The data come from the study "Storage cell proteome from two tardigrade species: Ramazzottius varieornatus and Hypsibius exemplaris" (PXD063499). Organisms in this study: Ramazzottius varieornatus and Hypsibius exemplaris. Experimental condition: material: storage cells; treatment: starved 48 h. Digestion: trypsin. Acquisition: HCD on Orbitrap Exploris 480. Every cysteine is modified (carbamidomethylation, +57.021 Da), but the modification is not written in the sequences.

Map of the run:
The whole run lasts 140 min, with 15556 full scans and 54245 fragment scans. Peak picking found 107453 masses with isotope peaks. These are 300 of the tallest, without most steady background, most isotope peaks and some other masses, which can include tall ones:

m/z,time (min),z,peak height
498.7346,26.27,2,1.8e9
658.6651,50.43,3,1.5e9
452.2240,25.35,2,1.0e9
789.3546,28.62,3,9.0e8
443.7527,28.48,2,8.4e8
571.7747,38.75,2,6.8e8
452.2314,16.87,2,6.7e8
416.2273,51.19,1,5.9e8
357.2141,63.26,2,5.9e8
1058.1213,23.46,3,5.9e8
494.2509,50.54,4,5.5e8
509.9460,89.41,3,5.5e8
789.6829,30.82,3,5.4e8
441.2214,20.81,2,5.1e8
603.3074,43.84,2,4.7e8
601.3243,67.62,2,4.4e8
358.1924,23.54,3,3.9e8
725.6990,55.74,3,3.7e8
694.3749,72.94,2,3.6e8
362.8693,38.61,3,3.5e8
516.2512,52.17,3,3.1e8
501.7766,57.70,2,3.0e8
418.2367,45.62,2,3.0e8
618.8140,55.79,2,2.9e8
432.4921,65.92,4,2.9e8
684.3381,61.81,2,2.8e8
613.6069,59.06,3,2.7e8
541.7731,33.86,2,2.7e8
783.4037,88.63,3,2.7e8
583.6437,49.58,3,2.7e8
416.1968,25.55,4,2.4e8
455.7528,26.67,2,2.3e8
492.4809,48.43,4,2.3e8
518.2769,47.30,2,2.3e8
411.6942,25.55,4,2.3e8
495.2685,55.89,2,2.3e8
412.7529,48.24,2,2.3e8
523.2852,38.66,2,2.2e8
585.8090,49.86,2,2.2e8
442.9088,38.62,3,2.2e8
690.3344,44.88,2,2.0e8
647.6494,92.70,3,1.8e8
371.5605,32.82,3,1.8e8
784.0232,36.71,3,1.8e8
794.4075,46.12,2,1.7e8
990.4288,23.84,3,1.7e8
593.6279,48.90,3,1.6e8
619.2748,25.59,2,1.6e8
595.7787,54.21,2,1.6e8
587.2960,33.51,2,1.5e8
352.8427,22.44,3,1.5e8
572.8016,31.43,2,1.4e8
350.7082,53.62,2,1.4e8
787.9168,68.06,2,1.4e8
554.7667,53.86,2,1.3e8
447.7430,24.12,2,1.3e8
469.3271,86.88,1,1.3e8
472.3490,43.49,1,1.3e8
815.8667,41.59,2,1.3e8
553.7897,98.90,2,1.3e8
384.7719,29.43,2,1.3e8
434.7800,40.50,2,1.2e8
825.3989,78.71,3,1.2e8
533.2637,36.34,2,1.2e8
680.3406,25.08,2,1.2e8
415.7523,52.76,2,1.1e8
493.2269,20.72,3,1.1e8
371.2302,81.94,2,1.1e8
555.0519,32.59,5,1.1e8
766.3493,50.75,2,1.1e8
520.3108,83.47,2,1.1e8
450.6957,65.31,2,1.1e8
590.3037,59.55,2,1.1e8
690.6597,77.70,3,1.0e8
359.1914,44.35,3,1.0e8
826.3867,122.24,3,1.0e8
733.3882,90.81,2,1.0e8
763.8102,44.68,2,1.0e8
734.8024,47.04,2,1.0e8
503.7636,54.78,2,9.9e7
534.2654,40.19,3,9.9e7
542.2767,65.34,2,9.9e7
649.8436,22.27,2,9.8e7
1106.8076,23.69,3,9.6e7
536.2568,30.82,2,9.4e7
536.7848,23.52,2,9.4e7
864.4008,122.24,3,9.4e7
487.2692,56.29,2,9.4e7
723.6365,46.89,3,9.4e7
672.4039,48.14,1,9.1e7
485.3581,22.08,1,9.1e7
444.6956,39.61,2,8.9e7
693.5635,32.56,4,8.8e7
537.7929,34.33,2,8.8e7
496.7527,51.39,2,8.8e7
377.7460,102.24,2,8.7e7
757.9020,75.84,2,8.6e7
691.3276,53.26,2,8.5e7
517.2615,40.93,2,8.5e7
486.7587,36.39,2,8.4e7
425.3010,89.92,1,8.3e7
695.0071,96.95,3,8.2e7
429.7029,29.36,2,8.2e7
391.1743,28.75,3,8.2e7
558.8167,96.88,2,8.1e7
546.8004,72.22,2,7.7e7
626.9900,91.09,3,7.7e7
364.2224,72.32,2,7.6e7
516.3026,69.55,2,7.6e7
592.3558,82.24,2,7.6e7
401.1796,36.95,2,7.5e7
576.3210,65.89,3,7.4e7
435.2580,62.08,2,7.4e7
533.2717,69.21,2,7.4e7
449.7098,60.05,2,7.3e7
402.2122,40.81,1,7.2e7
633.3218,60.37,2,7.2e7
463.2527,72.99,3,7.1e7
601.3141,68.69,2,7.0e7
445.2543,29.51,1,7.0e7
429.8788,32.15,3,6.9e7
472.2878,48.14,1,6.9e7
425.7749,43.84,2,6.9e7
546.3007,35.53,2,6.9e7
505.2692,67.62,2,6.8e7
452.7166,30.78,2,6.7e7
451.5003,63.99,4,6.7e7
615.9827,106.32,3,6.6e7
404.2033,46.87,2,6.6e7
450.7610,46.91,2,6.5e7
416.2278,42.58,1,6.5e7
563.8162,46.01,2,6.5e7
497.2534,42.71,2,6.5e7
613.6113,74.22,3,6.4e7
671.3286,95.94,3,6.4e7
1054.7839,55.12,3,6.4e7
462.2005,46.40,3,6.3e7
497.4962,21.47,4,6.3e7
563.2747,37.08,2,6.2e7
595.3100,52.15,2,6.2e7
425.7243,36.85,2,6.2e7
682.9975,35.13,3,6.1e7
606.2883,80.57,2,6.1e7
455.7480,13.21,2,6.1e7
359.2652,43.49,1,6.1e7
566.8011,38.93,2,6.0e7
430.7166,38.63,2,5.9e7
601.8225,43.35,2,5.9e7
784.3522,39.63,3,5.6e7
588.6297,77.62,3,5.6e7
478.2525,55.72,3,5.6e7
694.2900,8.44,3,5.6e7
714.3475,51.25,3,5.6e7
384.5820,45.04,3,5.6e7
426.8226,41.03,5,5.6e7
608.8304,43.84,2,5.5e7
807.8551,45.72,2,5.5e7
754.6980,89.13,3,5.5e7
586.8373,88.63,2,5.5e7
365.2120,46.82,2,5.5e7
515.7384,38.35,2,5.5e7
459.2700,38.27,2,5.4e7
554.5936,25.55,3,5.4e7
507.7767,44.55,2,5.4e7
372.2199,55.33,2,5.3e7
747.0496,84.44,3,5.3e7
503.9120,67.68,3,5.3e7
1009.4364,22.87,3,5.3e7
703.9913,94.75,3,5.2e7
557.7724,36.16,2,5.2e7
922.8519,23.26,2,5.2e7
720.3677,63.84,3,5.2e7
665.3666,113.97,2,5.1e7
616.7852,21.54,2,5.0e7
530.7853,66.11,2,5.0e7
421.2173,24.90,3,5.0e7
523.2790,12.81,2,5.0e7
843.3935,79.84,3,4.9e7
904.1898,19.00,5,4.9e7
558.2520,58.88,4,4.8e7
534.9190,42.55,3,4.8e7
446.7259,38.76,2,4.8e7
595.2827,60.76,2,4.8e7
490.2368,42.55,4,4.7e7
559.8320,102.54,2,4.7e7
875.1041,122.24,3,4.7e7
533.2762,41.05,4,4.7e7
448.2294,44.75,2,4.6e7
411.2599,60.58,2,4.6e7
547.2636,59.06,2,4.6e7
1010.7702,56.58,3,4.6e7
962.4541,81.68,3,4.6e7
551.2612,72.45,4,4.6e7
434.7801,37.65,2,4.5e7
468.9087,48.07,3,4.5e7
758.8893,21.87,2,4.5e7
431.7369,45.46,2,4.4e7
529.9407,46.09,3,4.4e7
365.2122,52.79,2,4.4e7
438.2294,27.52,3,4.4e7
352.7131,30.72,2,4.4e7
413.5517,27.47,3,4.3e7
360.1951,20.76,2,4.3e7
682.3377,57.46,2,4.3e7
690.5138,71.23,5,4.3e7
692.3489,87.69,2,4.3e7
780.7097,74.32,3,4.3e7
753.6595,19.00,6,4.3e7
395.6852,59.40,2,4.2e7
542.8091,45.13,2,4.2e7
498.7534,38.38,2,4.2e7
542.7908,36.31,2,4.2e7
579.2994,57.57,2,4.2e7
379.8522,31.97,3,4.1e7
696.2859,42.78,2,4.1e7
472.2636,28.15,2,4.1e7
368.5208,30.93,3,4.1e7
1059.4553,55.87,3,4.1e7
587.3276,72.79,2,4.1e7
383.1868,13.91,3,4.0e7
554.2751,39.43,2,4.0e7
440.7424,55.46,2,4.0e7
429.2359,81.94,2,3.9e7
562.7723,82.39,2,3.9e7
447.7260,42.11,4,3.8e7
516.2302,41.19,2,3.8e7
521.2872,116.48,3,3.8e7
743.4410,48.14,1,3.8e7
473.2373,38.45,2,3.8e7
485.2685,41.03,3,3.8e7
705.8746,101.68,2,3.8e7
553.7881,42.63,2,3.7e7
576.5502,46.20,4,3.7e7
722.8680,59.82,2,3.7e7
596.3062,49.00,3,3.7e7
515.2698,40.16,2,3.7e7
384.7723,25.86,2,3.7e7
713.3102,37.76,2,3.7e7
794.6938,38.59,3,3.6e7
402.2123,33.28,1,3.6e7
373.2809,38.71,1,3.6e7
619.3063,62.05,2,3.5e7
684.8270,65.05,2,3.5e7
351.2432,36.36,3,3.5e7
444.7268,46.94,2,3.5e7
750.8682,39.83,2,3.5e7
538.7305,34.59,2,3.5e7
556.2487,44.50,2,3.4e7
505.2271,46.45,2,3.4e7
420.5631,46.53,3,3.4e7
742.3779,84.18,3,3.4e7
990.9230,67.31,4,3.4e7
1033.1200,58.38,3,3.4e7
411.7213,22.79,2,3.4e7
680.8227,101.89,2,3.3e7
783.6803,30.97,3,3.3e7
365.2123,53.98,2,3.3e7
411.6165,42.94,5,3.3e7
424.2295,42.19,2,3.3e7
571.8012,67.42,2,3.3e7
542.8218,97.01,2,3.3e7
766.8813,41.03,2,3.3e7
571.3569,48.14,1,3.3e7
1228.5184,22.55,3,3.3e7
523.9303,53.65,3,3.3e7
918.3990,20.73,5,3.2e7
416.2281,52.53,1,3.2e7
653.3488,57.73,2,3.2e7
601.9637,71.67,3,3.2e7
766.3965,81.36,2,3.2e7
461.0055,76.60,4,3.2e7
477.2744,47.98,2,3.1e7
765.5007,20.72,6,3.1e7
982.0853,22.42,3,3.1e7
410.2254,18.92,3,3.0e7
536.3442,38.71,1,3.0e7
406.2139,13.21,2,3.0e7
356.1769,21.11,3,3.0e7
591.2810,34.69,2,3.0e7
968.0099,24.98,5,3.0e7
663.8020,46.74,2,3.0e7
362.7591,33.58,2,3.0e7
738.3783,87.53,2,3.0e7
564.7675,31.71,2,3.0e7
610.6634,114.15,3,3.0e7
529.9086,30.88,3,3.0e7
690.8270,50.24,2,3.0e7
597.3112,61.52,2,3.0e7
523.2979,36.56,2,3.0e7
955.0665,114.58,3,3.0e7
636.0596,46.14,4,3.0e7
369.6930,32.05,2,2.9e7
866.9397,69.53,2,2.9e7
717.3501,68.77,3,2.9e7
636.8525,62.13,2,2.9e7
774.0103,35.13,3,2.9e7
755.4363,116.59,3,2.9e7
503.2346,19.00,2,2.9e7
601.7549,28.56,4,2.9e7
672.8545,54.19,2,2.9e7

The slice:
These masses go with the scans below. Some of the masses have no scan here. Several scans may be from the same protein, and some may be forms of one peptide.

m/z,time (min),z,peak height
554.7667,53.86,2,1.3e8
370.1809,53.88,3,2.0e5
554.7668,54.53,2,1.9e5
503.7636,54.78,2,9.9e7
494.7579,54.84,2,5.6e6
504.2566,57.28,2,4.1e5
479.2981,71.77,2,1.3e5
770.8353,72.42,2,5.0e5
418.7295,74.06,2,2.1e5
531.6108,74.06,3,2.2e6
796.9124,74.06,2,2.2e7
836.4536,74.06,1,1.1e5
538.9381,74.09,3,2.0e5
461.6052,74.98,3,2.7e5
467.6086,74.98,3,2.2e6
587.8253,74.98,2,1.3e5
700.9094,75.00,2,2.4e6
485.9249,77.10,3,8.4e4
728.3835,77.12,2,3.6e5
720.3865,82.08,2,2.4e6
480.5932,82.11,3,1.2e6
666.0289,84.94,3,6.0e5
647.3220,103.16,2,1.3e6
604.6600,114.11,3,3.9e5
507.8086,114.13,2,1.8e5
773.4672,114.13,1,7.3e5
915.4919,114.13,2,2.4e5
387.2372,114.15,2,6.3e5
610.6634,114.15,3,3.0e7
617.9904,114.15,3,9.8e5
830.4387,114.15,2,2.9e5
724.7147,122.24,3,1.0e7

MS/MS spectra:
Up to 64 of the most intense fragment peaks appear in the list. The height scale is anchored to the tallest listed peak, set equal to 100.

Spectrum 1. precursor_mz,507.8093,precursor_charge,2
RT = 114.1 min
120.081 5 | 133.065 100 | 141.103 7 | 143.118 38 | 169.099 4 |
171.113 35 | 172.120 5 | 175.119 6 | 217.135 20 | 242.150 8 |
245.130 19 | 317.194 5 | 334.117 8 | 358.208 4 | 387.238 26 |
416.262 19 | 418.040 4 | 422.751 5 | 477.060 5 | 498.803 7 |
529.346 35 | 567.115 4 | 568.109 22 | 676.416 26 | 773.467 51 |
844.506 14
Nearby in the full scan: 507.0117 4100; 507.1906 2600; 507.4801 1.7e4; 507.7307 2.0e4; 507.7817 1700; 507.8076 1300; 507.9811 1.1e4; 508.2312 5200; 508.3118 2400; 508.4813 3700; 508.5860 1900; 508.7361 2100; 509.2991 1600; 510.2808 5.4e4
Proposed peptides: {"GIAPFIVAAR": "99%"}
Source protein: Uncharacterized protein (RvY_17634-1, A0A1D1W2V1)
Identified fragments:
120.081,F immonium
141.103,int. AP-CO
143.118,a2
169.099,int. AP
171.113,b2
175.119,y1
217.135,int. PF-CO
242.150,b3
245.130,int. PF
317.194,y3
387.238,y7++
416.262,y4
498.803,prec-H2O++
529.346,y5
676.416,y6
773.467,y7
844.506,y8

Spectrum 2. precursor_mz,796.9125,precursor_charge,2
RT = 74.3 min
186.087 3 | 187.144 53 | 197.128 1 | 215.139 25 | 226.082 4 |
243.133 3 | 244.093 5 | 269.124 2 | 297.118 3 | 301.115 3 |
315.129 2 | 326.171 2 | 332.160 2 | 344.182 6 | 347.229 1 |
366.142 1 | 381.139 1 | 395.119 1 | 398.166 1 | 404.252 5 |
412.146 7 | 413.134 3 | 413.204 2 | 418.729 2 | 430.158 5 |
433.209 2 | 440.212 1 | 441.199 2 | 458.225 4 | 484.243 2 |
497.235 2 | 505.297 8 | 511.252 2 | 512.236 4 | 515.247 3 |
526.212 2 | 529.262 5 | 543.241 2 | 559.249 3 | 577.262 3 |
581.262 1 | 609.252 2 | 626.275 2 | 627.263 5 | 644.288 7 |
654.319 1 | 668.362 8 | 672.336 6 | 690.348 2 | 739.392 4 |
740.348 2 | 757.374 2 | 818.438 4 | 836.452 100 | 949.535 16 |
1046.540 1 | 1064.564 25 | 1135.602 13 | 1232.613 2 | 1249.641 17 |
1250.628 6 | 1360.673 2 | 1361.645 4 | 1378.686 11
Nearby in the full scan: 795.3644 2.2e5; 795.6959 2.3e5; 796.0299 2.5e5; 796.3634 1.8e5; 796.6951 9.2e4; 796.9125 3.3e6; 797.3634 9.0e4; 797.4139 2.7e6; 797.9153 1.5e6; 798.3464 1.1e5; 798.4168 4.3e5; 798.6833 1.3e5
Proposed peptides: {"TLENADIPAYTGSIK": "99%"}
Source protein: Uncharacterized protein (RvY_17634-1, A0A1D1W2V1)
Identified fragments:
186.087,int. NA
187.144,a2
197.128,b2-H2O
215.139,b2
226.082,int. EN-H2O
243.133,int. LE
244.093,int. EN
297.118,int. ENA-H2O
301.115,int. NAD
315.129,int. ENA
326.171,b3-H2O
332.160,int. PAY
344.182,b3
347.229,y3
404.252,y4
418.729,y8++
430.158,int. ENAD
433.209,int. PAYT
440.212,b4-H2O
441.199,b4-NH3
458.225,b4
505.297,y5
511.252,b5-H2O
512.236,b5-NH3
529.262,b5
577.262,int. PAYTGS
626.275,b6-H2O
627.263,b6-NH3
644.288,b6
668.362,y6
739.392,y7
740.348,b7-NH3
757.374,b7
818.438,y8-H2O
836.452,y8
949.535,y9
1064.564,y10
1135.602,y11
1232.613,y12-NH3
1249.641,y12
1360.673,y13-H2O
1378.686,y13

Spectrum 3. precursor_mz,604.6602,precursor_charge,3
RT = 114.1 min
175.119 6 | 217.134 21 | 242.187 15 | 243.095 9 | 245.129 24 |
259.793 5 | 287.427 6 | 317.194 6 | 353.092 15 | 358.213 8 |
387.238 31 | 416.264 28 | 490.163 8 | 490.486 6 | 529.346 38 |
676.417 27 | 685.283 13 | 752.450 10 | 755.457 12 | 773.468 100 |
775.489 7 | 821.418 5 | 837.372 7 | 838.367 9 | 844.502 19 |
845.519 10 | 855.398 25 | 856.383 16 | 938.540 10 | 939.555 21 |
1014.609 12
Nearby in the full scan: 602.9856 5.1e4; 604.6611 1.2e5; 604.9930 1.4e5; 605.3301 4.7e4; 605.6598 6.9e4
Proposed peptides: {"GLSDDNT[-18.0106]LGIAPFIVAAR": "35%", "GLS[-18.0106]DDNTLGIAPFIVAAR": "15%", "GLSD[-18.0106]DNTLGIAPFIVAAR": "15%", "GLSDD[-18.0106]NTLGIAPFIVAAR": "15%"}
Source protein: Uncharacterized protein (RvY_17634-1, A0A1D1W2V1)
Identified fragments under the best match:
175.119,y1
217.134,int. PF-CO
245.129,int. PF
317.194,y3
358.213,int. PFI
387.238,y7++
416.264,y4
529.346,y5
676.417,y6
685.283,b7
773.468,y7
837.372,b9-H2O
838.367,b9-NH3
844.502,y8
855.398,b9
1014.609,y10

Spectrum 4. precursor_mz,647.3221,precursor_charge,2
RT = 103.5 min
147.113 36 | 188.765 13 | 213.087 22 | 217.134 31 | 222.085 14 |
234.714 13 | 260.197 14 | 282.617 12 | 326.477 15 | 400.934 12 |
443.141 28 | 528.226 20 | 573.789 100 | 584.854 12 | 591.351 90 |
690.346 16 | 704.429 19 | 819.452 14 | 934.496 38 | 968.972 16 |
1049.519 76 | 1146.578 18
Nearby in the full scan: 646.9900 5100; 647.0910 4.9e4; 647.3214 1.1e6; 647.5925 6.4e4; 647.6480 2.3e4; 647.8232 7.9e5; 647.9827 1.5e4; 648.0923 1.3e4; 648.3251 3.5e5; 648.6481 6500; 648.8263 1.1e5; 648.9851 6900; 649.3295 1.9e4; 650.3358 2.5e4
Proposed peptides: {"FPDDDIPSFLK": "99%"}
Source protein: Uncharacterized protein (RvY_17634-1, A0A1D1W2V1)
Identified fragments:
147.113,y1
213.087,int. PD
217.134,a2
260.197,y2
443.141,int. PDDD
573.789,y10++
591.351,y5
704.429,y6
819.452,y7
934.496,y8
1049.519,y9
1146.578,y10

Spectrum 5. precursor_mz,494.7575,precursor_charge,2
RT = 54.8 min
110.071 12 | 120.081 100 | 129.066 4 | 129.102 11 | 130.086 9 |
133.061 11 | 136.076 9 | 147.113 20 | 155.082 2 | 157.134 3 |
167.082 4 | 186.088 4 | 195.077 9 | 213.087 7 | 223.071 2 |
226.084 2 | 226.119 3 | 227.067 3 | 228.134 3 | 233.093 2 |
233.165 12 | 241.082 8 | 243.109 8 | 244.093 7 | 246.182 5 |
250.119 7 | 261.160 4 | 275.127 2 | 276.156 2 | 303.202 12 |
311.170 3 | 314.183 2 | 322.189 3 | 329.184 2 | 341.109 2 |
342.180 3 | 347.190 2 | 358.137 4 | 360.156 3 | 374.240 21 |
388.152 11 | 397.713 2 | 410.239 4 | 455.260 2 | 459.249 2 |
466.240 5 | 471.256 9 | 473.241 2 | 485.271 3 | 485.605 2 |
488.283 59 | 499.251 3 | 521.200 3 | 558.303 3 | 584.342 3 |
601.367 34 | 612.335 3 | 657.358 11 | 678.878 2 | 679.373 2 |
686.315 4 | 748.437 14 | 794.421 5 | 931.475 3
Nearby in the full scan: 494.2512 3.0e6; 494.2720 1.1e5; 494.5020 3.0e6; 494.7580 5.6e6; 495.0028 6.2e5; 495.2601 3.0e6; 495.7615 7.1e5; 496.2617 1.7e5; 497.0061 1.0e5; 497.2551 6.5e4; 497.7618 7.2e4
Proposed peptides: {"EE[-18.0106]FLNAGVK": "45%", "E[-18.0106]EFLNAGVK": "45%"}
Source protein: Uncharacterized protein (RvY_17634-1, A0A1D1W2V1)
Identified fragments under the best match:
120.081,F immonium
129.066,int. AG
129.102,y1-H2O
130.086,y1-NH3
147.113,y1
186.088,int. NA
213.087,a2
223.071,b2-H2O
228.134,int. LN
233.165,int. FL-CO
241.082,b2
243.109,int. NAG
246.182,y2
261.160,int. FL
303.202,y3
342.180,int. NAGV
360.156,a3
374.240,y4
388.152,b3
471.256,y5-NH3
488.283,y5
584.342,y6-NH3
601.367,y6
686.315,b6
748.437,y7

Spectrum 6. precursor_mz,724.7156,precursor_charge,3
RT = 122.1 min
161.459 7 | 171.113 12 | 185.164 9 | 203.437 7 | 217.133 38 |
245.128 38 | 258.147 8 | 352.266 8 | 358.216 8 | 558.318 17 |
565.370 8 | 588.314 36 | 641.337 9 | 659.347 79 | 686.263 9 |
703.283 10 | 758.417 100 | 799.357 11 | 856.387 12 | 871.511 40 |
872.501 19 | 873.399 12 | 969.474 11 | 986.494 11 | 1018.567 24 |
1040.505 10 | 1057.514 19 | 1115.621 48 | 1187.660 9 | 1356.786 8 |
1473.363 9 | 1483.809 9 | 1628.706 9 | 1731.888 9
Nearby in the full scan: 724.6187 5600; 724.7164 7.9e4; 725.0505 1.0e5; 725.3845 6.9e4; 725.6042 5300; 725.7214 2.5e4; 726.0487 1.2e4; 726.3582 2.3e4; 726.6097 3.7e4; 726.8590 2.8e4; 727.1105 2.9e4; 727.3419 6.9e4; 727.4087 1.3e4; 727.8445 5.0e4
Proposed peptides: {"GLSDDNTLGIAPFIVAARGDAV": "99%"}
Source protein: Uncharacterized protein (RvY_17634-1, A0A1D1W2V1)
Identified fragments:
171.113,b2
217.133,int. PF-CO
245.128,int. PF
258.147,b3
358.216,int. PFI
558.318,y11++
588.314,y6
641.337,y7-H2O
659.347,y7
686.263,b7-NH3
703.283,b7
758.417,y8
799.357,b8-NH3
871.511,y9
873.399,b9
986.494,b10
1018.567,y10
1040.505,b11-NH3
1057.514,b11
1115.621,y11
1356.786,y14

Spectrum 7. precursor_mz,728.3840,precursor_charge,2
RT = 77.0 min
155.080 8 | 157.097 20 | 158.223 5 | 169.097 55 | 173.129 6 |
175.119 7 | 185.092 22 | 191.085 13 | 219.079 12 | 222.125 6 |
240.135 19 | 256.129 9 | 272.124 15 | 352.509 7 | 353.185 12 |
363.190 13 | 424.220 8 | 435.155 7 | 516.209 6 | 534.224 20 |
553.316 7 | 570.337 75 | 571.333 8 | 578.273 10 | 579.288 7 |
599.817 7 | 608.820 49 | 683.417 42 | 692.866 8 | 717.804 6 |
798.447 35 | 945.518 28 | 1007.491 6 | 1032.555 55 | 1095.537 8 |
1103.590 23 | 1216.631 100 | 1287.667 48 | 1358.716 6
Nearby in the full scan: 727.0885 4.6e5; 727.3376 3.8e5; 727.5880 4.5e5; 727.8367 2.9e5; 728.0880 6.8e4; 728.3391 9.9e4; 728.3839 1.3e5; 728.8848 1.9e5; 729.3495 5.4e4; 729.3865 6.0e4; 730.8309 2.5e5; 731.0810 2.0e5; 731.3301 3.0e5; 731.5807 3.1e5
Proposed peptides: {"APAP[+15.9949]ASFDIPLGQR": "90%"}
Source protein: Uncharacterized protein (RvY_17634-1, A0A1D1W2V1)
Identified fragments:
157.097,int. AP[+15.9949]-CO
169.097,b2
175.119,y1
185.092,int. AP[+15.9949]
222.125,b3-H2O
240.135,b3
256.129,int. AP[+15.9949]A
272.124,int. P[+15.9949]AS
353.185,b4
424.220,b5
534.224,int. P[+15.9949]ASFD
553.316,y5-NH3
570.337,y5
599.817,y11-H2O++
608.820,y11++
683.417,y6
692.866,y13++
798.447,y7
945.518,y8
1032.555,y9
1103.590,y10
1216.631,y11
1287.667,y12

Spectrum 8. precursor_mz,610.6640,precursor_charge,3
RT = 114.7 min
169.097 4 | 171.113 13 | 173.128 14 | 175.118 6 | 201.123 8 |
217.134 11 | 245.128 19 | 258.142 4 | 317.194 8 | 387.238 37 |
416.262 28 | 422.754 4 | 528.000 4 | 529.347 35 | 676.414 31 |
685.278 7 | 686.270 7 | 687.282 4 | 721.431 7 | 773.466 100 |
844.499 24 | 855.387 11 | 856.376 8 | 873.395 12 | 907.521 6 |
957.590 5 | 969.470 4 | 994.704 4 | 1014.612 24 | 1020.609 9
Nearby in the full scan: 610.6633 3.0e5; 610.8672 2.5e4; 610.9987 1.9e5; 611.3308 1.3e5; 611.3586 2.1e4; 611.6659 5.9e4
Against scan 6, this peptide measures about 342.15 Da lighter. The peaks in common include that scan's b2, b3 and b9. Moved by the same mass: that scan's y7 to 317.194 (y3 here), y8 to 416.262 (y4 here), y9 to 529.347 (y5 here), y10 to 676.414 (y6 here), y11 to 773.466 (y7 here).
Proposed peptides: {"GLSDDNTLGIAPFIVAAR": "99%"}
Source protein: Uncharacterized protein (RvY_17634-1, A0A1D1W2V1)
Identified fragments:
169.097,int. AP
171.113,b2
173.128,int. LS-CO
175.118,y1
201.123,int. LS
217.134,int. PF-CO
245.128,int. PF
258.142,b3
317.194,y3
387.238,y7++
416.262,y4
422.754,y8++
529.347,y5
676.414,y6
685.278,b7-H2O
686.270,b7-NH3
773.466,y7
844.499,y8
855.387,b9-H2O
856.376,b9-NH3
873.395,b9
957.590,y9
1014.612,y10

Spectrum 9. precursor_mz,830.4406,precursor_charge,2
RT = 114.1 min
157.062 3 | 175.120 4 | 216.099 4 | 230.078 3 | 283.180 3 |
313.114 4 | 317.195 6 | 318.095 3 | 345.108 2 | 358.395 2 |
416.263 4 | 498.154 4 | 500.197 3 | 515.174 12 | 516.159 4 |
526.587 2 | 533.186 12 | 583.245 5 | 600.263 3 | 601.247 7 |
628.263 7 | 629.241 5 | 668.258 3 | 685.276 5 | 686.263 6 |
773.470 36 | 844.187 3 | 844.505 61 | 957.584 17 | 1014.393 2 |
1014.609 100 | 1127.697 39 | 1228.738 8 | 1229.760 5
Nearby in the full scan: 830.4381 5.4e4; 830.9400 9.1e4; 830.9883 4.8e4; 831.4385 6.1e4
Relative to scan 8, the neutral mass is about 170.10 Da lighter. The two peak together, so the shorter may have broken off the longer in the ion source. Shared peaks include scan 8's y1, y3, y4, y7, y8, y9 and y10.
Proposed peptides: {"SDDNTLGIAPFIVAAR": "99%"}
Source protein: Uncharacterized protein (RvY_17634-1, A0A1D1W2V1)
Identified fragments:
175.120,y1
216.099,int. NT
230.078,int. DN
317.195,y3
318.095,b3
345.108,int. DDN
416.263,y4
515.174,b5-H2O
516.159,b5-NH3
533.186,b5
628.263,b6-H2O
629.241,b6-NH3
685.276,b7-H2O
686.263,b7-NH3
773.470,y7
844.505,y8
957.584,y9
1014.609,y10
1127.697,y11
1228.738,y12

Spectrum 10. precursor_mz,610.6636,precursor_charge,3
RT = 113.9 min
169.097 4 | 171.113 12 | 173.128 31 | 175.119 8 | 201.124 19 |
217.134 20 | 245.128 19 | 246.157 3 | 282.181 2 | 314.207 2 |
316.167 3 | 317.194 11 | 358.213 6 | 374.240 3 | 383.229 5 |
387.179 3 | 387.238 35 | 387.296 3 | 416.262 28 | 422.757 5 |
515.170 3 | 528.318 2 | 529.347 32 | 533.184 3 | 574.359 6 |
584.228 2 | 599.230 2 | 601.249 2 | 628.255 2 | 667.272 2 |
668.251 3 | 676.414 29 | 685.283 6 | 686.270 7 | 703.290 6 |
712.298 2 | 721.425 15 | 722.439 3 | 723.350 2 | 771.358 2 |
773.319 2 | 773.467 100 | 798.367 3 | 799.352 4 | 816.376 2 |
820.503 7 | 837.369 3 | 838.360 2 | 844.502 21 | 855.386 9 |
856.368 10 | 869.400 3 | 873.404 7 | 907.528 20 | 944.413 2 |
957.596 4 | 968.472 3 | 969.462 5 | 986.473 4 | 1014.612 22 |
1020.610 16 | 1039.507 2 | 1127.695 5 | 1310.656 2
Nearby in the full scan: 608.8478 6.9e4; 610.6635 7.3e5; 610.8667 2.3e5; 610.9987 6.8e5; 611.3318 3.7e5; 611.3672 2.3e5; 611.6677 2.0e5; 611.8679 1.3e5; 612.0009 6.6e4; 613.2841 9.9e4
The same precursor as scan 8. Shared peaks include scan 8's y5, y6, y7, y7++, y8, y8++, y9 and y10.
Proposed peptides: {"GLSDDNTLGIAPFIVAAR": "99%"}
Source protein: Uncharacterized protein (RvY_17634-1, A0A1D1W2V1)
Identified fragments:
169.097,int. AP
171.113,b2
173.128,int. LS-CO
175.119,y1
201.124,int. LS
217.134,int. PF-CO
245.128,int. PF
246.157,y2
282.181,int. IAP
316.167,int. APF
317.194,y3
358.213,int. PFI
387.238,y7++
416.262,y4
422.757,y8++
528.318,int. PFIVA
529.347,y5
584.228,b6-H2O
676.414,y6
685.283,b7-H2O
686.270,b7-NH3
703.290,b7
773.467,y7
798.367,b8-H2O
799.352,b8-NH3
816.376,b8
844.502,y8
855.386,b9-H2O
856.368,b9-NH3
873.404,b9
957.596,y9
968.472,b10-H2O
969.462,b10-NH3
986.473,b10
1014.612,y10
1039.507,b11-H2O
1127.695,y11

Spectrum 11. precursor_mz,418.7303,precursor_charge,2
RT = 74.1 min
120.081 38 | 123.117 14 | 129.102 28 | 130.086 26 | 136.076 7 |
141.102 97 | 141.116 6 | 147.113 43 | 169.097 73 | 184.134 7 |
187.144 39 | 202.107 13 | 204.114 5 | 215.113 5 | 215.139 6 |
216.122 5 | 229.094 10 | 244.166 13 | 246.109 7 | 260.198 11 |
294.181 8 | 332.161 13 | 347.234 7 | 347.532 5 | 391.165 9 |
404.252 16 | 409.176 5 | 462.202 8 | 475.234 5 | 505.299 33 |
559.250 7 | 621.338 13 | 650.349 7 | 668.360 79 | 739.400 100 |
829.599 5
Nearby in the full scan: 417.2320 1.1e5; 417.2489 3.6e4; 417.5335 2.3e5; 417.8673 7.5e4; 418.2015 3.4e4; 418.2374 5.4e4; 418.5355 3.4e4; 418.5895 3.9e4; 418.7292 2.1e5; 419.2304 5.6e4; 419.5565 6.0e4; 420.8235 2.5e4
Against scan 2, the neutral mass is about 756.36 Da lighter. The two peak together, so the shorter may have broken off the longer in the ion source. Recurring here: scan 2's y4, y5, y6 and y7.
Proposed peptides: {"PAYTGSIK": "99%"}
Source protein: Uncharacterized protein (RvY_17634-1, A0A1D1W2V1)
Identified fragments:
129.102,y1-H2O
130.086,y1-NH3
136.076,Y immonium
141.102,a2
147.113,y1
169.097,b2
246.109,int. TGS
260.198,y2
332.161,b3
404.252,y4
409.176,int. YTGS
505.299,y5
559.250,b6-H2O
650.349,y6-H2O
668.360,y6
739.400,y7

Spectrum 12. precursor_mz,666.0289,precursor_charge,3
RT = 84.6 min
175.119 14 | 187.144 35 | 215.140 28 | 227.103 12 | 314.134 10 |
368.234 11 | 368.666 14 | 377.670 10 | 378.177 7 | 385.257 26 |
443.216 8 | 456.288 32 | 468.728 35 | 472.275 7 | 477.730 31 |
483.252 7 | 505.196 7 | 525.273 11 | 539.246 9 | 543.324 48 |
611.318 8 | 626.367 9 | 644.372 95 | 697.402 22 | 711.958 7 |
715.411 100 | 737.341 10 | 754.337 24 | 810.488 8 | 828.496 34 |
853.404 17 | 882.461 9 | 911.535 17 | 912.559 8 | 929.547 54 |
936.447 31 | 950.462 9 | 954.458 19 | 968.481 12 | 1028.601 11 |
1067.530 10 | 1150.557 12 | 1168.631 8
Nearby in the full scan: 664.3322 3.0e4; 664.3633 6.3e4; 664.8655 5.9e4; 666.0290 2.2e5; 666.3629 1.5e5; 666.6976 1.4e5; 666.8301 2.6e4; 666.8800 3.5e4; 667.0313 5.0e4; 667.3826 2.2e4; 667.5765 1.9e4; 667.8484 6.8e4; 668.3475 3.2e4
Proposed peptides: {"LTPESGPAGSAVTLATSAPLR": "99%"}
Source protein: Uncharacterized protein (RvY_17634-1, A0A1D1W2V1)
Identified fragments:
175.119,y1
187.144,a2
215.140,b2
227.103,int. PE
314.134,int. PES
368.234,y3-NH3
385.257,y3
456.288,y4
539.246,int. PESGPA
543.324,y5
626.367,y6-H2O
644.372,y6
697.402,y7-H2O
715.411,y7
810.488,y8-H2O
828.496,y8
882.461,y19-H2O++
911.535,y9-H2O
929.547,y9
950.462,b11-H2O
968.481,b11
1028.601,y10
1067.530,b12
1150.557,b13-H2O

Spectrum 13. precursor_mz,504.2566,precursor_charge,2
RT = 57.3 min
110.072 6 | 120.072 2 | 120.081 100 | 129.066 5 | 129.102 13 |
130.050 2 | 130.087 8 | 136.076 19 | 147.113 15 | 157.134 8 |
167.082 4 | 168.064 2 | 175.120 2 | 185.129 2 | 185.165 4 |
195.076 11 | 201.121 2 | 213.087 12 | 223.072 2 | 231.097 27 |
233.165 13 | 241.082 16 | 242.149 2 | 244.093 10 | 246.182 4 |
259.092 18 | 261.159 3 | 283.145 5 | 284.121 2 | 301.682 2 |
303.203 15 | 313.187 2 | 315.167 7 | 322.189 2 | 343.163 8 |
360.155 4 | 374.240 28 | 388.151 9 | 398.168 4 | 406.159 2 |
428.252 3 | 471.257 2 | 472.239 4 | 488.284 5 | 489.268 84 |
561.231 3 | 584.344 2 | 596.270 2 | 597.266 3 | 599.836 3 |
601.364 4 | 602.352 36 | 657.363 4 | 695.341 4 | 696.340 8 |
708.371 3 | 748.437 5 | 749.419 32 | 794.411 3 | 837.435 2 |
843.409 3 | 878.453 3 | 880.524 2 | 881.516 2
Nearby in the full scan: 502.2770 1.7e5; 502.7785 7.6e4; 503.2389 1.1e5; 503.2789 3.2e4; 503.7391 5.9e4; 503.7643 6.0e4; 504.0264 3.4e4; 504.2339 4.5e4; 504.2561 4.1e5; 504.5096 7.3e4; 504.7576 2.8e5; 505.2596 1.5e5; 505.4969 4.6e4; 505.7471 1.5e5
Proposed peptides: {"EEFLN[+0.9840]AGVK": "99%"}
Source protein: Uncharacterized protein (RvY_17634-1, A0A1D1W2V1)
Identified fragments:
120.081,F immonium
129.066,int. AG
129.102,y1-H2O
130.087,y1-NH3
147.113,y1
231.097,a2
233.165,int. FL-CO
241.082,b2-H2O
244.093,int. N[+0.9840]AG
246.182,y2
259.092,b2
261.159,int. FL
301.682,y6++
303.203,y3
343.163,int. N[+0.9840]AGV
374.240,y4
388.151,b3-H2O
406.159,b3
472.239,y5-NH3
489.268,y5
602.352,y6
749.419,y7
878.453,y8

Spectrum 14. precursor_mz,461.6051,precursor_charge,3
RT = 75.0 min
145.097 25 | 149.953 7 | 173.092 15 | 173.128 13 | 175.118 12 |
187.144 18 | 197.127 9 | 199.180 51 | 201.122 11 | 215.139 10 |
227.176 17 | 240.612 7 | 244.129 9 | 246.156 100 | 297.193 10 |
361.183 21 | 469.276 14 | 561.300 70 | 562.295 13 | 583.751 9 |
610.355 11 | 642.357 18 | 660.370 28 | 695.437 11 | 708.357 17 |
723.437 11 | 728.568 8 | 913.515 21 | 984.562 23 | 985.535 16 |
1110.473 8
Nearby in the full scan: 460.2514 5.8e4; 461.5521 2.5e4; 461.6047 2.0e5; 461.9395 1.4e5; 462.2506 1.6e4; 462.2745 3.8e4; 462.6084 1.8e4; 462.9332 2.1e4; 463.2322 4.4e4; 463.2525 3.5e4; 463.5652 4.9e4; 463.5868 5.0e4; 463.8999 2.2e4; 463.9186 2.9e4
Proposed peptides: {"LITAAGT[-18.0106]IVTVDAR": "75%", "LIT[-18.0106]AAGTIVTVDAR": "5%"}
Source protein: Uncharacterized protein (RvY_17634-1, A0A1D1W2V1)
Identified fragments under the best match:
145.097,int. TA-CO
173.092,int. TA
173.128,int. VT-CO
175.118,y1
187.144,int. IT-CO
197.127,int. T[-18.0106]I
199.180,a2
201.122,int. VT
215.139,int. IT
227.176,b2
244.129,int. TAA
246.156,y2
361.183,y3
561.300,y5
610.355,b7
642.357,y6-H2O
660.370,y6
723.437,b8
913.515,y9
984.562,y10

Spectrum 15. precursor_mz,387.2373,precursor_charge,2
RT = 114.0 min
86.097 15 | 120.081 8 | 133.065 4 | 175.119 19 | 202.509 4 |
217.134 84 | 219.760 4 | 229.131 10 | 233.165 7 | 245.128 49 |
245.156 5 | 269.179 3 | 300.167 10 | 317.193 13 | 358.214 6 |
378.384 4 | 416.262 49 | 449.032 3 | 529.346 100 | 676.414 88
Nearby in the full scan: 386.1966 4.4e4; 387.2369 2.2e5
Relative to scan 1, this peptide measures about 241.14 Da lighter. The two peak together, so the shorter may have broken off the longer in the ion source. The peaks in common include that scan's y1, y3, y4, y5 and y6.
Proposed peptides: {"PFIVAAR": "99%"}
Source protein: Uncharacterized protein (RvY_17634-1, A0A1D1W2V1)
Identified fragments:
86.097,L/I immonium
120.081,F immonium
175.119,y1
217.134,a2
229.131,y2-NH3
245.128,b2
300.167,y3-NH3
317.193,y3
358.214,b3
416.262,y4
529.346,y5
676.414,y6

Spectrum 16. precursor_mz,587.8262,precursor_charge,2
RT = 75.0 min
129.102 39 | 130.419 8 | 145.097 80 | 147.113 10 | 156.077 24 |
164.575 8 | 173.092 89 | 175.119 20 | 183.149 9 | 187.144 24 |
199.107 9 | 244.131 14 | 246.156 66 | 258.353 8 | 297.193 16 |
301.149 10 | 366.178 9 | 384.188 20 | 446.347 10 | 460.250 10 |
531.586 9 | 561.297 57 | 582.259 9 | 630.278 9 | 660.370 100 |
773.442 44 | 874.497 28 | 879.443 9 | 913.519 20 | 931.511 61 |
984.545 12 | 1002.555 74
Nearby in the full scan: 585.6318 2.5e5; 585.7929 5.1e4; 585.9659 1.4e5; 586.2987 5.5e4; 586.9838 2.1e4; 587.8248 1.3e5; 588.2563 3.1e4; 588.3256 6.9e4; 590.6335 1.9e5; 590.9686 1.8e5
Proposed peptides: {"TAAGTIVTVDAR": "99%"}
Source protein: Uncharacterized protein (RvY_17634-1, A0A1D1W2V1)
Identified fragments:
145.097,a2
173.092,b2
175.119,y1
244.131,b3
246.156,y2
301.149,b4
384.188,b5-H2O
460.250,y4
561.297,y5
660.370,y6
773.442,y7
874.497,y8
931.511,y9
984.545,y10-H2O
1002.555,y10

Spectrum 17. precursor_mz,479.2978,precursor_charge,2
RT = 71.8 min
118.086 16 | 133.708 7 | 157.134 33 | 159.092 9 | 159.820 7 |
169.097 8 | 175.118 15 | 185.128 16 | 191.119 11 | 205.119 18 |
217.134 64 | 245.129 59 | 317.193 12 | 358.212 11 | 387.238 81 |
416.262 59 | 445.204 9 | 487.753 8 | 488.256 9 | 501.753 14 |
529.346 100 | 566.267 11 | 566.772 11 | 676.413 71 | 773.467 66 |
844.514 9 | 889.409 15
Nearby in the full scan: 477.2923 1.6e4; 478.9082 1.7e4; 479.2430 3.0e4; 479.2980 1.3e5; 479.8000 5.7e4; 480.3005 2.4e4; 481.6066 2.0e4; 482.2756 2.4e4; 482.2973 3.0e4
Relative to scan 1, this peptide measures about 57.02 Da lighter. Shared peaks include scan 1's y1, y3, y4, y5, y6, y7 and y7++. Shifted by that mass: scan 1's b3 to 185.128 (b2 here).
Proposed peptides: {"IAPFIVAAR": "99%"}
Source protein: Uncharacterized protein (RvY_17634-1, A0A1D1W2V1)
Identified fragments:
157.134,a2
169.097,int. AP
175.118,y1
185.128,b2
217.134,int. PF-CO
245.129,int. PF
317.193,y3
358.212,int. PFI
387.238,y7++
416.262,y4
529.346,y5
676.413,y6
773.467,y7

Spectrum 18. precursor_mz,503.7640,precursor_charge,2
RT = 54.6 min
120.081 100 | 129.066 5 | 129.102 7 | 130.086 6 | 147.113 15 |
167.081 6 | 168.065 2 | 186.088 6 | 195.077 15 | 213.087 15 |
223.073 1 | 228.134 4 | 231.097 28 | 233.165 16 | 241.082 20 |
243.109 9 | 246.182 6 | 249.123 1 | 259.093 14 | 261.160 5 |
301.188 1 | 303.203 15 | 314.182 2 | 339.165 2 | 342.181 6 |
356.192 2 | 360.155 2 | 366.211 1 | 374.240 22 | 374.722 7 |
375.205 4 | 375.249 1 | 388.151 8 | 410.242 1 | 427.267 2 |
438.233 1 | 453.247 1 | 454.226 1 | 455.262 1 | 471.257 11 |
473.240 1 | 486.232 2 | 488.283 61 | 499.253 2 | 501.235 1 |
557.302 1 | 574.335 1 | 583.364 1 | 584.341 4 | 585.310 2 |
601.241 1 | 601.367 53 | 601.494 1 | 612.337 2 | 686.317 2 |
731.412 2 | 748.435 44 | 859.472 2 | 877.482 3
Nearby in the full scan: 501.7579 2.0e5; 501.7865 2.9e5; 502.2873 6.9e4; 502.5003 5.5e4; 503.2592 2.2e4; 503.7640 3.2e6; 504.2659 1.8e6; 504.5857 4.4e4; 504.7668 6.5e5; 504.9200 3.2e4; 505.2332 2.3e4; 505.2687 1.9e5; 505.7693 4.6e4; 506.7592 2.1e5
Against scan 13, the neutral mass is about 0.99 Da lighter. The peaks in common include scan 13's b2, y1, y2, y3 and y4. Moved by the same mass, divided by the ion's charge: that scan's y5 to 488.283, y6 to 601.367, y6++ to 301.188, y7 to 748.435, y8 to 877.482.
Proposed peptides: {"EEFLNAGVK": "99%"}
Source protein: Uncharacterized protein (RvY_17634-1, A0A1D1W2V1)
Identified fragments:
120.081,F immonium
129.066,int. AG
129.102,y1-H2O
130.086,y1-NH3
147.113,y1
186.088,int. NA
228.134,int. LN
231.097,a2
233.165,int. FL-CO
241.082,b2-H2O
243.109,int. NAG
246.182,y2
259.093,b2
261.160,int. FL
301.188,y6++
303.203,y3
356.192,int. LNAG
366.211,y7-NH3++
374.240,y4
374.722,y7++
375.205,int. FLN
388.151,b3-H2O
471.257,y5-NH3
488.283,y5
501.235,b4-H2O
584.341,y6-NH3
601.367,y6
686.317,b6-H2O
731.412,y7-NH3
748.435,y7
859.472,y8-H2O
877.482,y8

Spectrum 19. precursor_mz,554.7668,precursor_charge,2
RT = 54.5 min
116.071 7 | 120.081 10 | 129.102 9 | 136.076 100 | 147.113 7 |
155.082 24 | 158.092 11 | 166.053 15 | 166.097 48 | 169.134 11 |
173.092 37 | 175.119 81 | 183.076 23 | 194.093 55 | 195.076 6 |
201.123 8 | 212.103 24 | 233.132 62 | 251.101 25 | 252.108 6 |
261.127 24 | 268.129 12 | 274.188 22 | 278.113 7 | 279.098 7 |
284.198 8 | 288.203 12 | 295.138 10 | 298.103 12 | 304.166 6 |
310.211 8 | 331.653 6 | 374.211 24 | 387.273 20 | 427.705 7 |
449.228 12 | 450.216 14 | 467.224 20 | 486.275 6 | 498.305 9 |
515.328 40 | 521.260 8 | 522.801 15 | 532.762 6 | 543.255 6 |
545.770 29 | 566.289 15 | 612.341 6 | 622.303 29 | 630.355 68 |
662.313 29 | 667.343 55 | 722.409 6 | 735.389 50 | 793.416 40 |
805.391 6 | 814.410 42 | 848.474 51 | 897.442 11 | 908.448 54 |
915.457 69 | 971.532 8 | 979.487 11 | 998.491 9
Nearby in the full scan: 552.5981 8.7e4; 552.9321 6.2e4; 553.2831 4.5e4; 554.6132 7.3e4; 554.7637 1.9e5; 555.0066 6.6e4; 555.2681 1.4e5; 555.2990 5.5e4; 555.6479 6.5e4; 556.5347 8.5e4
Proposed peptides: {"EADYDQIVR": "99%"}
Source protein: Uncharacterized protein (RvY_17634-1, A0A1D1W2V1)
Identified fragments:
136.076,Y immonium
158.092,y1-NH3
173.092,a2
175.119,y1
183.076,b2-H2O
274.188,y2
298.103,b3-H2O
387.273,y3
498.305,y4-NH3
515.328,y4
545.770,prec-H2O++
612.341,y5-H2O
630.355,y5
793.416,y6
908.448,y7
979.487,y8

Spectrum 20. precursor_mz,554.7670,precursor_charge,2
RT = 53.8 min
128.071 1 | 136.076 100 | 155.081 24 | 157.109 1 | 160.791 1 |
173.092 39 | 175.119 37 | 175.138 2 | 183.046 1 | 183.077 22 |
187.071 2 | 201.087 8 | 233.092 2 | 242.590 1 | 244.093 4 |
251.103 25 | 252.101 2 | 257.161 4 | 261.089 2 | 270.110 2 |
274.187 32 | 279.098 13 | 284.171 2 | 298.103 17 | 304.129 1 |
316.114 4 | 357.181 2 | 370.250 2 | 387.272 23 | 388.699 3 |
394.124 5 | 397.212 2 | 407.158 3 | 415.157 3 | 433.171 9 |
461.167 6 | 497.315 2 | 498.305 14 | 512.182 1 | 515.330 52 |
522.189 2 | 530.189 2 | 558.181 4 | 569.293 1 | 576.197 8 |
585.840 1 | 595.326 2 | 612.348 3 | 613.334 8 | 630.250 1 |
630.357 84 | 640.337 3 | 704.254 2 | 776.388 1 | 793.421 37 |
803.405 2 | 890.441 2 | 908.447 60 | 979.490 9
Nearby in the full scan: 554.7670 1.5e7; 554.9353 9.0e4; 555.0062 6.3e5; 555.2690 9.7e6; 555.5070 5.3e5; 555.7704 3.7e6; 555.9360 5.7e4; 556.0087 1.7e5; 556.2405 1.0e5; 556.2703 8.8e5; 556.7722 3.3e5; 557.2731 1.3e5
The same precursor as scan 19. Shared peaks include that scan's y1, y2, y3, y4, y5, y6, y7 and y8.
Proposed peptides: {"EADYDQIVR": "99%"}
Source protein: Uncharacterized protein (RvY_17634-1, A0A1D1W2V1)
Identified fragments:
136.076,Y immonium
157.109,y1-H2O
173.092,a2
175.119,y1
183.077,b2-H2O
187.071,int. AD
201.087,b2
244.093,int. DQ
251.103,int. DY-CO
257.161,y2-NH3
274.187,y2
279.098,int. DY
298.103,b3-H2O
316.114,b3
387.272,y3
388.699,y6-NH3++
394.124,int. DYD
397.212,y6++
407.158,int. YDQ
461.167,b4-H2O
498.305,y4-NH3
515.330,y4
576.197,b5-H2O
612.348,y5-H2O
613.334,y5-NH3
630.357,y5
704.254,b6-H2O
776.388,y6-NH3
793.421,y6
890.441,y7-H2O
908.447,y7
979.490,y8

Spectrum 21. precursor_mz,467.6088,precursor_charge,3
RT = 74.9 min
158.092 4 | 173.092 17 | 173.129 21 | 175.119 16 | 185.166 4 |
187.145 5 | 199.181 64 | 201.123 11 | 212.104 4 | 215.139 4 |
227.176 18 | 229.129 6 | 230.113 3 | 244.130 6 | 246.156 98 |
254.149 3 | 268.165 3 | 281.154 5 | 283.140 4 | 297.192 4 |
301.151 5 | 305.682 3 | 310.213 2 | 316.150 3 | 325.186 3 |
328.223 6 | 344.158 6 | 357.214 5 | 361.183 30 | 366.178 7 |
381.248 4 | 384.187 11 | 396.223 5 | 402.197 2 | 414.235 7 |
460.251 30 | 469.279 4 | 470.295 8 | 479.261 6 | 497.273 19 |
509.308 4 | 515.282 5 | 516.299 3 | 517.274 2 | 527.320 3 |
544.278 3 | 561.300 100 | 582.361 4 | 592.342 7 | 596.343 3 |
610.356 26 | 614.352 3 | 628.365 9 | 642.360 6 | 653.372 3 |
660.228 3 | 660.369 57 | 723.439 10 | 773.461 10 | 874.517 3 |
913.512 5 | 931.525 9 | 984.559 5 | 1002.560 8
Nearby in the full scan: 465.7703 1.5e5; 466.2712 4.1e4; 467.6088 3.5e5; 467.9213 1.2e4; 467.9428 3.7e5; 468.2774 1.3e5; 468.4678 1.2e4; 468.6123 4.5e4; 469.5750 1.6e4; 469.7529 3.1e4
Against scan 16, this peptide measures about 226.17 Da heavier. The two peak together, so the shorter may have broken off the longer in the ion source. Shared peaks include scan 16's y1, y2, y4, y5, y6, y9 and y10. Shifted by that mass: that scan's b3 to 470.295 (b5 here), b4 to 527.320 (b6 here).
Proposed peptides: {"LITAAGTIVTVDAR": "99%"}
Source protein: Uncharacterized protein (RvY_17634-1, A0A1D1W2V1)
Identified fragments:
158.092,y1-NH3
173.092,int. TA
173.129,int. VT-CO
175.119,y1
187.145,int. IT-CO
199.181,a2
201.123,int. VT
212.104,int. AGT-H2O
215.139,int. IT
227.176,b2
229.129,y2-NH3
230.113,int. AGT
244.130,int. TAA
246.156,y2
281.154,y5++
301.151,int. TAAG
310.213,b3-H2O
316.150,int. TVD
328.223,b3
344.158,y3-NH3
357.214,int. ITAA
361.183,y3
381.248,b4-H2O
460.251,y4
470.295,b5
509.308,b6-H2O
527.320,b6
544.278,y5-NH3
561.300,y5
610.356,b7-H2O
628.365,b7
642.360,y6-H2O
660.369,y6
723.439,b8-H2O
913.512,y9-H2O
931.525,y9
1002.560,y10

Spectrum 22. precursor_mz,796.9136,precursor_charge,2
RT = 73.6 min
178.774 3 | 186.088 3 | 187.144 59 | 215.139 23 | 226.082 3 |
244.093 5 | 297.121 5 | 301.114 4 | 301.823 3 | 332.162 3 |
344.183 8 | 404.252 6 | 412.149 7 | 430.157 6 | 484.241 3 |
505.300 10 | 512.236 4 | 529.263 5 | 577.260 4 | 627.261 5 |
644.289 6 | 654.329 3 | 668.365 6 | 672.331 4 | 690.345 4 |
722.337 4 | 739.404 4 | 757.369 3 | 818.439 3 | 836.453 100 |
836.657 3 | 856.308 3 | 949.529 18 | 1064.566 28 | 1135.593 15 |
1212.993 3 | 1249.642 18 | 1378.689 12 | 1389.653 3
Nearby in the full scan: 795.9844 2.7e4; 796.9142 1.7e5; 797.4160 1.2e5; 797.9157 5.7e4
Same precursor as scan 2. Recurring here: scan 2's y6, y7, y8, y9, y10, y11, y12 and y13.
Proposed peptides: {"TLENADIPAYTGSIK": "99%"}
Source protein: Uncharacterized protein (RvY_17634-1, A0A1D1W2V1)
Identified fragments:
186.088,int. NA
187.144,a2
215.139,b2
226.082,int. EN-H2O
244.093,int. EN
301.114,int. NAD
332.162,int. PAY
344.183,b3
404.252,y4
430.157,int. ENAD
505.300,y5
512.236,b5-NH3
529.263,b5
577.260,int. PAYTGS
627.261,b6-NH3
644.289,b6
668.365,y6
739.404,y7
757.369,b7
818.439,y8-H2O
836.453,y8
949.529,y9
1064.566,y10
1135.593,y11
1249.642,y12
1378.689,y13

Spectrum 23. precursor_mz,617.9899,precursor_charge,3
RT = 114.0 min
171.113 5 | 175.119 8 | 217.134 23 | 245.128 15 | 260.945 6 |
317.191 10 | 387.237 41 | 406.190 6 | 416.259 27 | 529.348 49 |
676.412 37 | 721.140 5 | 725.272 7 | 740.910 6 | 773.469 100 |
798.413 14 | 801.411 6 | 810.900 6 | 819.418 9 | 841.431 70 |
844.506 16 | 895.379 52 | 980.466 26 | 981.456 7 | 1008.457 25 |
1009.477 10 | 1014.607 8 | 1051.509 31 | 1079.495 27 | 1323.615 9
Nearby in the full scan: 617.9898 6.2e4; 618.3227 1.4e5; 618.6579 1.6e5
Relative to scan 8, the neutral mass is about 21.98 Da heavier. The peaks in common include that scan's y3, y4, y5, y6, y7, y7++, y8 and y10. Shifted by that mass: scan 8's b9 to 895.379.
Proposed peptides: {"GLSDDNTLGIAPFIVAAR, carrying a sodium ion in place of a proton (+21.982 Da) at an undetermined site": "90%"}
Source protein: Uncharacterized protein (RvY_17634-1, A0A1D1W2V1)
Identified fragments:
171.113,b2
175.119,y1
217.134,int. PF-CO
245.128,int. PF
317.191,y3
387.237,y7++
416.259,y4
529.348,y5
676.412,y6
725.272,b7
773.469,y7
841.431,y16++
844.506,y8
895.379,b9
980.466,a10
1008.457,b10
1014.607,y10
1051.509,a11
1079.495,b11
1323.615,b13

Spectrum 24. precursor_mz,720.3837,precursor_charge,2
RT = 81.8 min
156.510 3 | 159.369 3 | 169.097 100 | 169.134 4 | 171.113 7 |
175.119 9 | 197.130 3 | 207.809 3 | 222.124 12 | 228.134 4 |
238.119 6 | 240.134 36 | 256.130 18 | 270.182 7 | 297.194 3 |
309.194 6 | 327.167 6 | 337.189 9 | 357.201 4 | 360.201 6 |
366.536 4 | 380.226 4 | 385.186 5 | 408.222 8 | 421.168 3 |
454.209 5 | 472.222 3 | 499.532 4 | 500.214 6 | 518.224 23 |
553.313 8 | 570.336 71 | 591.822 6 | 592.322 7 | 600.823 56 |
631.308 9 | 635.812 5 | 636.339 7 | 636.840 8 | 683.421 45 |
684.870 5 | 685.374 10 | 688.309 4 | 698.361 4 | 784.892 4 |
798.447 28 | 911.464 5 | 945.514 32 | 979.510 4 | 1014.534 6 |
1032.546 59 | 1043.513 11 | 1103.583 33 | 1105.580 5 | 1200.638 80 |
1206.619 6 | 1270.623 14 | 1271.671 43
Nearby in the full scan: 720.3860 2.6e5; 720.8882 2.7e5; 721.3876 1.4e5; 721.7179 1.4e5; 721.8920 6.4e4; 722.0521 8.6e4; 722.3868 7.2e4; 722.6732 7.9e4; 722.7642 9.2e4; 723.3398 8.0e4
Relative to scan 7, the neutral mass is about 16.00 Da lighter. Shared peaks include that scan's b3, y1, y5, y6, y7, y8, y9 and y10. Moved by the same mass, divided by the ion's charge: that scan's b4 to 337.189, b5 to 408.222, y11 to 1200.638, y11++ to 600.823, y12 to 1271.671.
Proposed peptides: {"APAPASFDIPLGQR": "99%"}
Source protein: Uncharacterized protein (RvY_17634-1, A0A1D1W2V1)
Identified fragments:
169.097,b2
171.113,int. LG
175.119,y1
222.124,b3-H2O
238.119,int. PAS-H2O
240.134,b3
256.130,int. PAS
309.194,a4
327.167,int. APAS
337.189,b4
360.201,y3
380.226,a5
408.222,b5
421.168,int. ASFD
518.224,int. PASFD
553.313,y5-NH3
570.336,y5
591.822,y11-H2O++
592.322,y11-H2O++ isotope
600.823,y11++
631.308,int. PASFDI
636.339,y12++
636.840,y12++ isotope
683.421,y6
684.870,y13++
798.447,y7
945.514,y8
1014.534,y9-H2O
1032.546,y9
1103.583,y10
1200.638,y11
1271.671,y12

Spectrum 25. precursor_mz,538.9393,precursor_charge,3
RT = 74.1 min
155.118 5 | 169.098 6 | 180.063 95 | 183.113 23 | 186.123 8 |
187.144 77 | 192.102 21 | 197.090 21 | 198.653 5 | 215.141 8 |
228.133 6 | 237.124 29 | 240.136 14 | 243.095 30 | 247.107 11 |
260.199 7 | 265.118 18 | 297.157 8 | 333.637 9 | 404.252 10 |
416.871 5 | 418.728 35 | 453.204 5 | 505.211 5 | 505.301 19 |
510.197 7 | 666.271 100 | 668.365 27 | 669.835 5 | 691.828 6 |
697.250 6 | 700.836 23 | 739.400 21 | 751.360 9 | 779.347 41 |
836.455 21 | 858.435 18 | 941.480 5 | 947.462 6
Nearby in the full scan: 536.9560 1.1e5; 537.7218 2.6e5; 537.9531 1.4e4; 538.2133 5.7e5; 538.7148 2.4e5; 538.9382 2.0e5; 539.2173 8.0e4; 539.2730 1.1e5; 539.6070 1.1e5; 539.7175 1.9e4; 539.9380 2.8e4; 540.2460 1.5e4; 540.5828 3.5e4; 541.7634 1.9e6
Compared with scan 22, this peptide measures about 21.98 Da heavier. Shared peaks include scan 22's b2, y4, y5, y6, y7 and y8. Moved by the same mass: scan 22's b6 to 666.271, b7 to 779.347.
Proposed peptides: {"TLENADIPAYTGSIK + a sodium ion in place of a proton (+21.982 Da) (site open)": "90%"}
Source protein: Uncharacterized protein (RvY_17634-1, A0A1D1W2V1)
Identified fragments:
169.098,int. PA
187.144,a2
215.141,b2
247.107,int. LE[+21.9819]-H2O
260.199,y2
265.118,int. LE[+21.9819]
404.252,y4
418.728,y8++
505.301,y5
666.271,b6
668.365,y6
691.828,y13-H2O++
700.836,y13++
739.400,y7
751.360,a7
779.347,b7
836.455,y8
947.462,b9

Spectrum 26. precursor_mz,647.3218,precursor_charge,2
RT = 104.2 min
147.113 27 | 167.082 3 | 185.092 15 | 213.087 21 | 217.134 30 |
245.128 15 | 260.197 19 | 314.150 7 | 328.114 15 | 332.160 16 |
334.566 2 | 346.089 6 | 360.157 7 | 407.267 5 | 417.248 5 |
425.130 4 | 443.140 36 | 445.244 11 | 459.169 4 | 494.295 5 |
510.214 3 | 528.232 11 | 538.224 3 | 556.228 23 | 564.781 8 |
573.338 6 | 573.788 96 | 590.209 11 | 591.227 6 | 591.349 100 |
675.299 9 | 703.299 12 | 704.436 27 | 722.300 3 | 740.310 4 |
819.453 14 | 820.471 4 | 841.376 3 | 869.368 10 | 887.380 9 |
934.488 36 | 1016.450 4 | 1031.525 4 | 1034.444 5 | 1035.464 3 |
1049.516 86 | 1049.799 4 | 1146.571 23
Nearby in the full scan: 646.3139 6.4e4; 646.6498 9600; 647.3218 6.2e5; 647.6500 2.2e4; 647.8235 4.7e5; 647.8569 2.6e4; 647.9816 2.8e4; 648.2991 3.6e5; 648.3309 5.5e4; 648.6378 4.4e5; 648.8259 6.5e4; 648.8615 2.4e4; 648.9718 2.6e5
The same precursor as scan 4. Recurring here: that scan's y2, y5, y6, y7, y8, y9, y10 and y10++.
Proposed peptides: {"FPDDDIPSFLK": "99%"}
Source protein: Uncharacterized protein (RvY_17634-1, A0A1D1W2V1)
Identified fragments:
147.113,y1
167.082,int. PS-H2O
185.092,int. PS
213.087,int. PD
217.134,a2
245.128,b2
260.197,y2
328.114,int. PDD
332.160,a3
346.089,int. DDD
360.157,b3
407.267,y3
443.140,int. PDDD
445.244,int. IPSF
459.169,int. DDDI
494.295,y4
556.228,int. PDDDI
564.781,y10-H2O++
573.338,y5-H2O
573.788,y10++
590.209,b5
591.349,y5
675.299,a6
703.299,b6
704.436,y6
819.453,y7
869.368,b8-H2O
887.380,b8
934.488,y8
1016.450,b9-H2O
1034.444,b9
1049.516,y9
1146.571,y10

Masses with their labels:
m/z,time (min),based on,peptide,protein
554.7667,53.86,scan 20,EADYDQIVR,Uncharacterized protein (A0A1D1W2V1)
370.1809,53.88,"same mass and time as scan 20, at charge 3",EADYDQIVR,Uncharacterized protein (A0A1D1W2V1)
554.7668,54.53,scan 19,EADYDQIVR,Uncharacterized protein (A0A1D1W2V1)
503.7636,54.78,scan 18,EEFLNAGVK,Uncharacterized protein (A0A1D1W2V1)
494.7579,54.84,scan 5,EE[-18.0106]FLNAGVK (site uncertain),Uncharacterized protein (A0A1D1W2V1)
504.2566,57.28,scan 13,EEFLN[+0.9840]AGVK,Uncharacterized protein (A0A1D1W2V1)
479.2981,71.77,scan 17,IAPFIVAAR,Uncharacterized protein (A0A1D1W2V1)
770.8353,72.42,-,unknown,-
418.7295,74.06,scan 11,PAYTGSIK,Uncharacterized protein (A0A1D1W2V1)
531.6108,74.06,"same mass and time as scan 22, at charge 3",TLENADIPAYTGSIK,Uncharacterized protein (A0A1D1W2V1)
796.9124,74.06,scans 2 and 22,TLENADIPAYTGSIK,Uncharacterized protein (A0A1D1W2V1)
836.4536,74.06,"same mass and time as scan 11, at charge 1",PAYTGSIK,Uncharacterized protein (A0A1D1W2V1)
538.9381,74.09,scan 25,"TLENADIPAYTGSIK, carrying a sodium ion in place of a proton (+21.982 Da) at an undetermined site",Uncharacterized protein (A0A1D1W2V1)
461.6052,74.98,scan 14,LITAAGT[-18.0106]IVTVDAR (site uncertain),Uncharacterized protein (A0A1D1W2V1)
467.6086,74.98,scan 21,LITAAGTIVTVDAR,Uncharacterized protein (A0A1D1W2V1)
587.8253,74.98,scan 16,TAAGTIVTVDAR,Uncharacterized protein (A0A1D1W2V1)
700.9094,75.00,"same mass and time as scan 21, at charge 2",LITAAGTIVTVDAR,Uncharacterized protein (A0A1D1W2V1)
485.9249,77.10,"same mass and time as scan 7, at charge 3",APAP[+15.9949]ASFDIPLGQR,Uncharacterized protein (A0A1D1W2V1)
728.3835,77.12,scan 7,APAP[+15.9949]ASFDIPLGQR,Uncharacterized protein (A0A1D1W2V1)
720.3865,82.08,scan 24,APAPASFDIPLGQR,Uncharacterized protein (A0A1D1W2V1)
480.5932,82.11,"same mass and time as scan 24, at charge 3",APAPASFDIPLGQR,Uncharacterized protein (A0A1D1W2V1)
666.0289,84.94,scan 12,LTPESGPAGSAVTLATSAPLR,Uncharacterized protein (A0A1D1W2V1)
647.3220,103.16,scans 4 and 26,FPDDDIPSFLK,Uncharacterized protein (A0A1D1W2V1)
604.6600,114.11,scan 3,GLSDDNT[-18.0106]LGIAPFIVAAR (site uncertain),Uncharacterized protein (A0A1D1W2V1)
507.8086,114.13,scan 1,GIAPFIVAAR,Uncharacterized protein (A0A1D1W2V1)
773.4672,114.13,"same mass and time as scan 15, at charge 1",PFIVAAR,Uncharacterized protein (A0A1D1W2V1)
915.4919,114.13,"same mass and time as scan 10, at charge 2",GLSDDNTLGIAPFIVAAR,Uncharacterized protein (A0A1D1W2V1)
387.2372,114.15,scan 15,PFIVAAR,Uncharacterized protein (A0A1D1W2V1)
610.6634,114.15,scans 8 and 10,GLSDDNTLGIAPFIVAAR,Uncharacterized protein (A0A1D1W2V1)
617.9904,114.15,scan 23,"GLSDDNTLGIAPFIVAAR and a sodium ion in place of a proton (+21.982 Da), position not fixed by the fragments",Uncharacterized protein (A0A1D1W2V1)
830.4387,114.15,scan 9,SDDNTLGIAPFIVAAR,Uncharacterized protein (A0A1D1W2V1)
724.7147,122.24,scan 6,GLSDDNTLGIAPFIVAARGDAV,Uncharacterized protein (A0A1D1W2V1)

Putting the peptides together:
- Scans 1, 2, 3, 4, 5, 6, 7, 8, 9, 10, 11, 12, 13, 14, 15, 16, 17, 18, 19, 20, 21, 22, 23, 24, 25 and 26: 15 peptides of Uncharacterized protein (RvY_17634-1, A0A1D1W2V1). These scans cover residues 49-66, 97-107, 111-125, 132-145, 157-170, 196-216 and 259-280 of its 280 residues.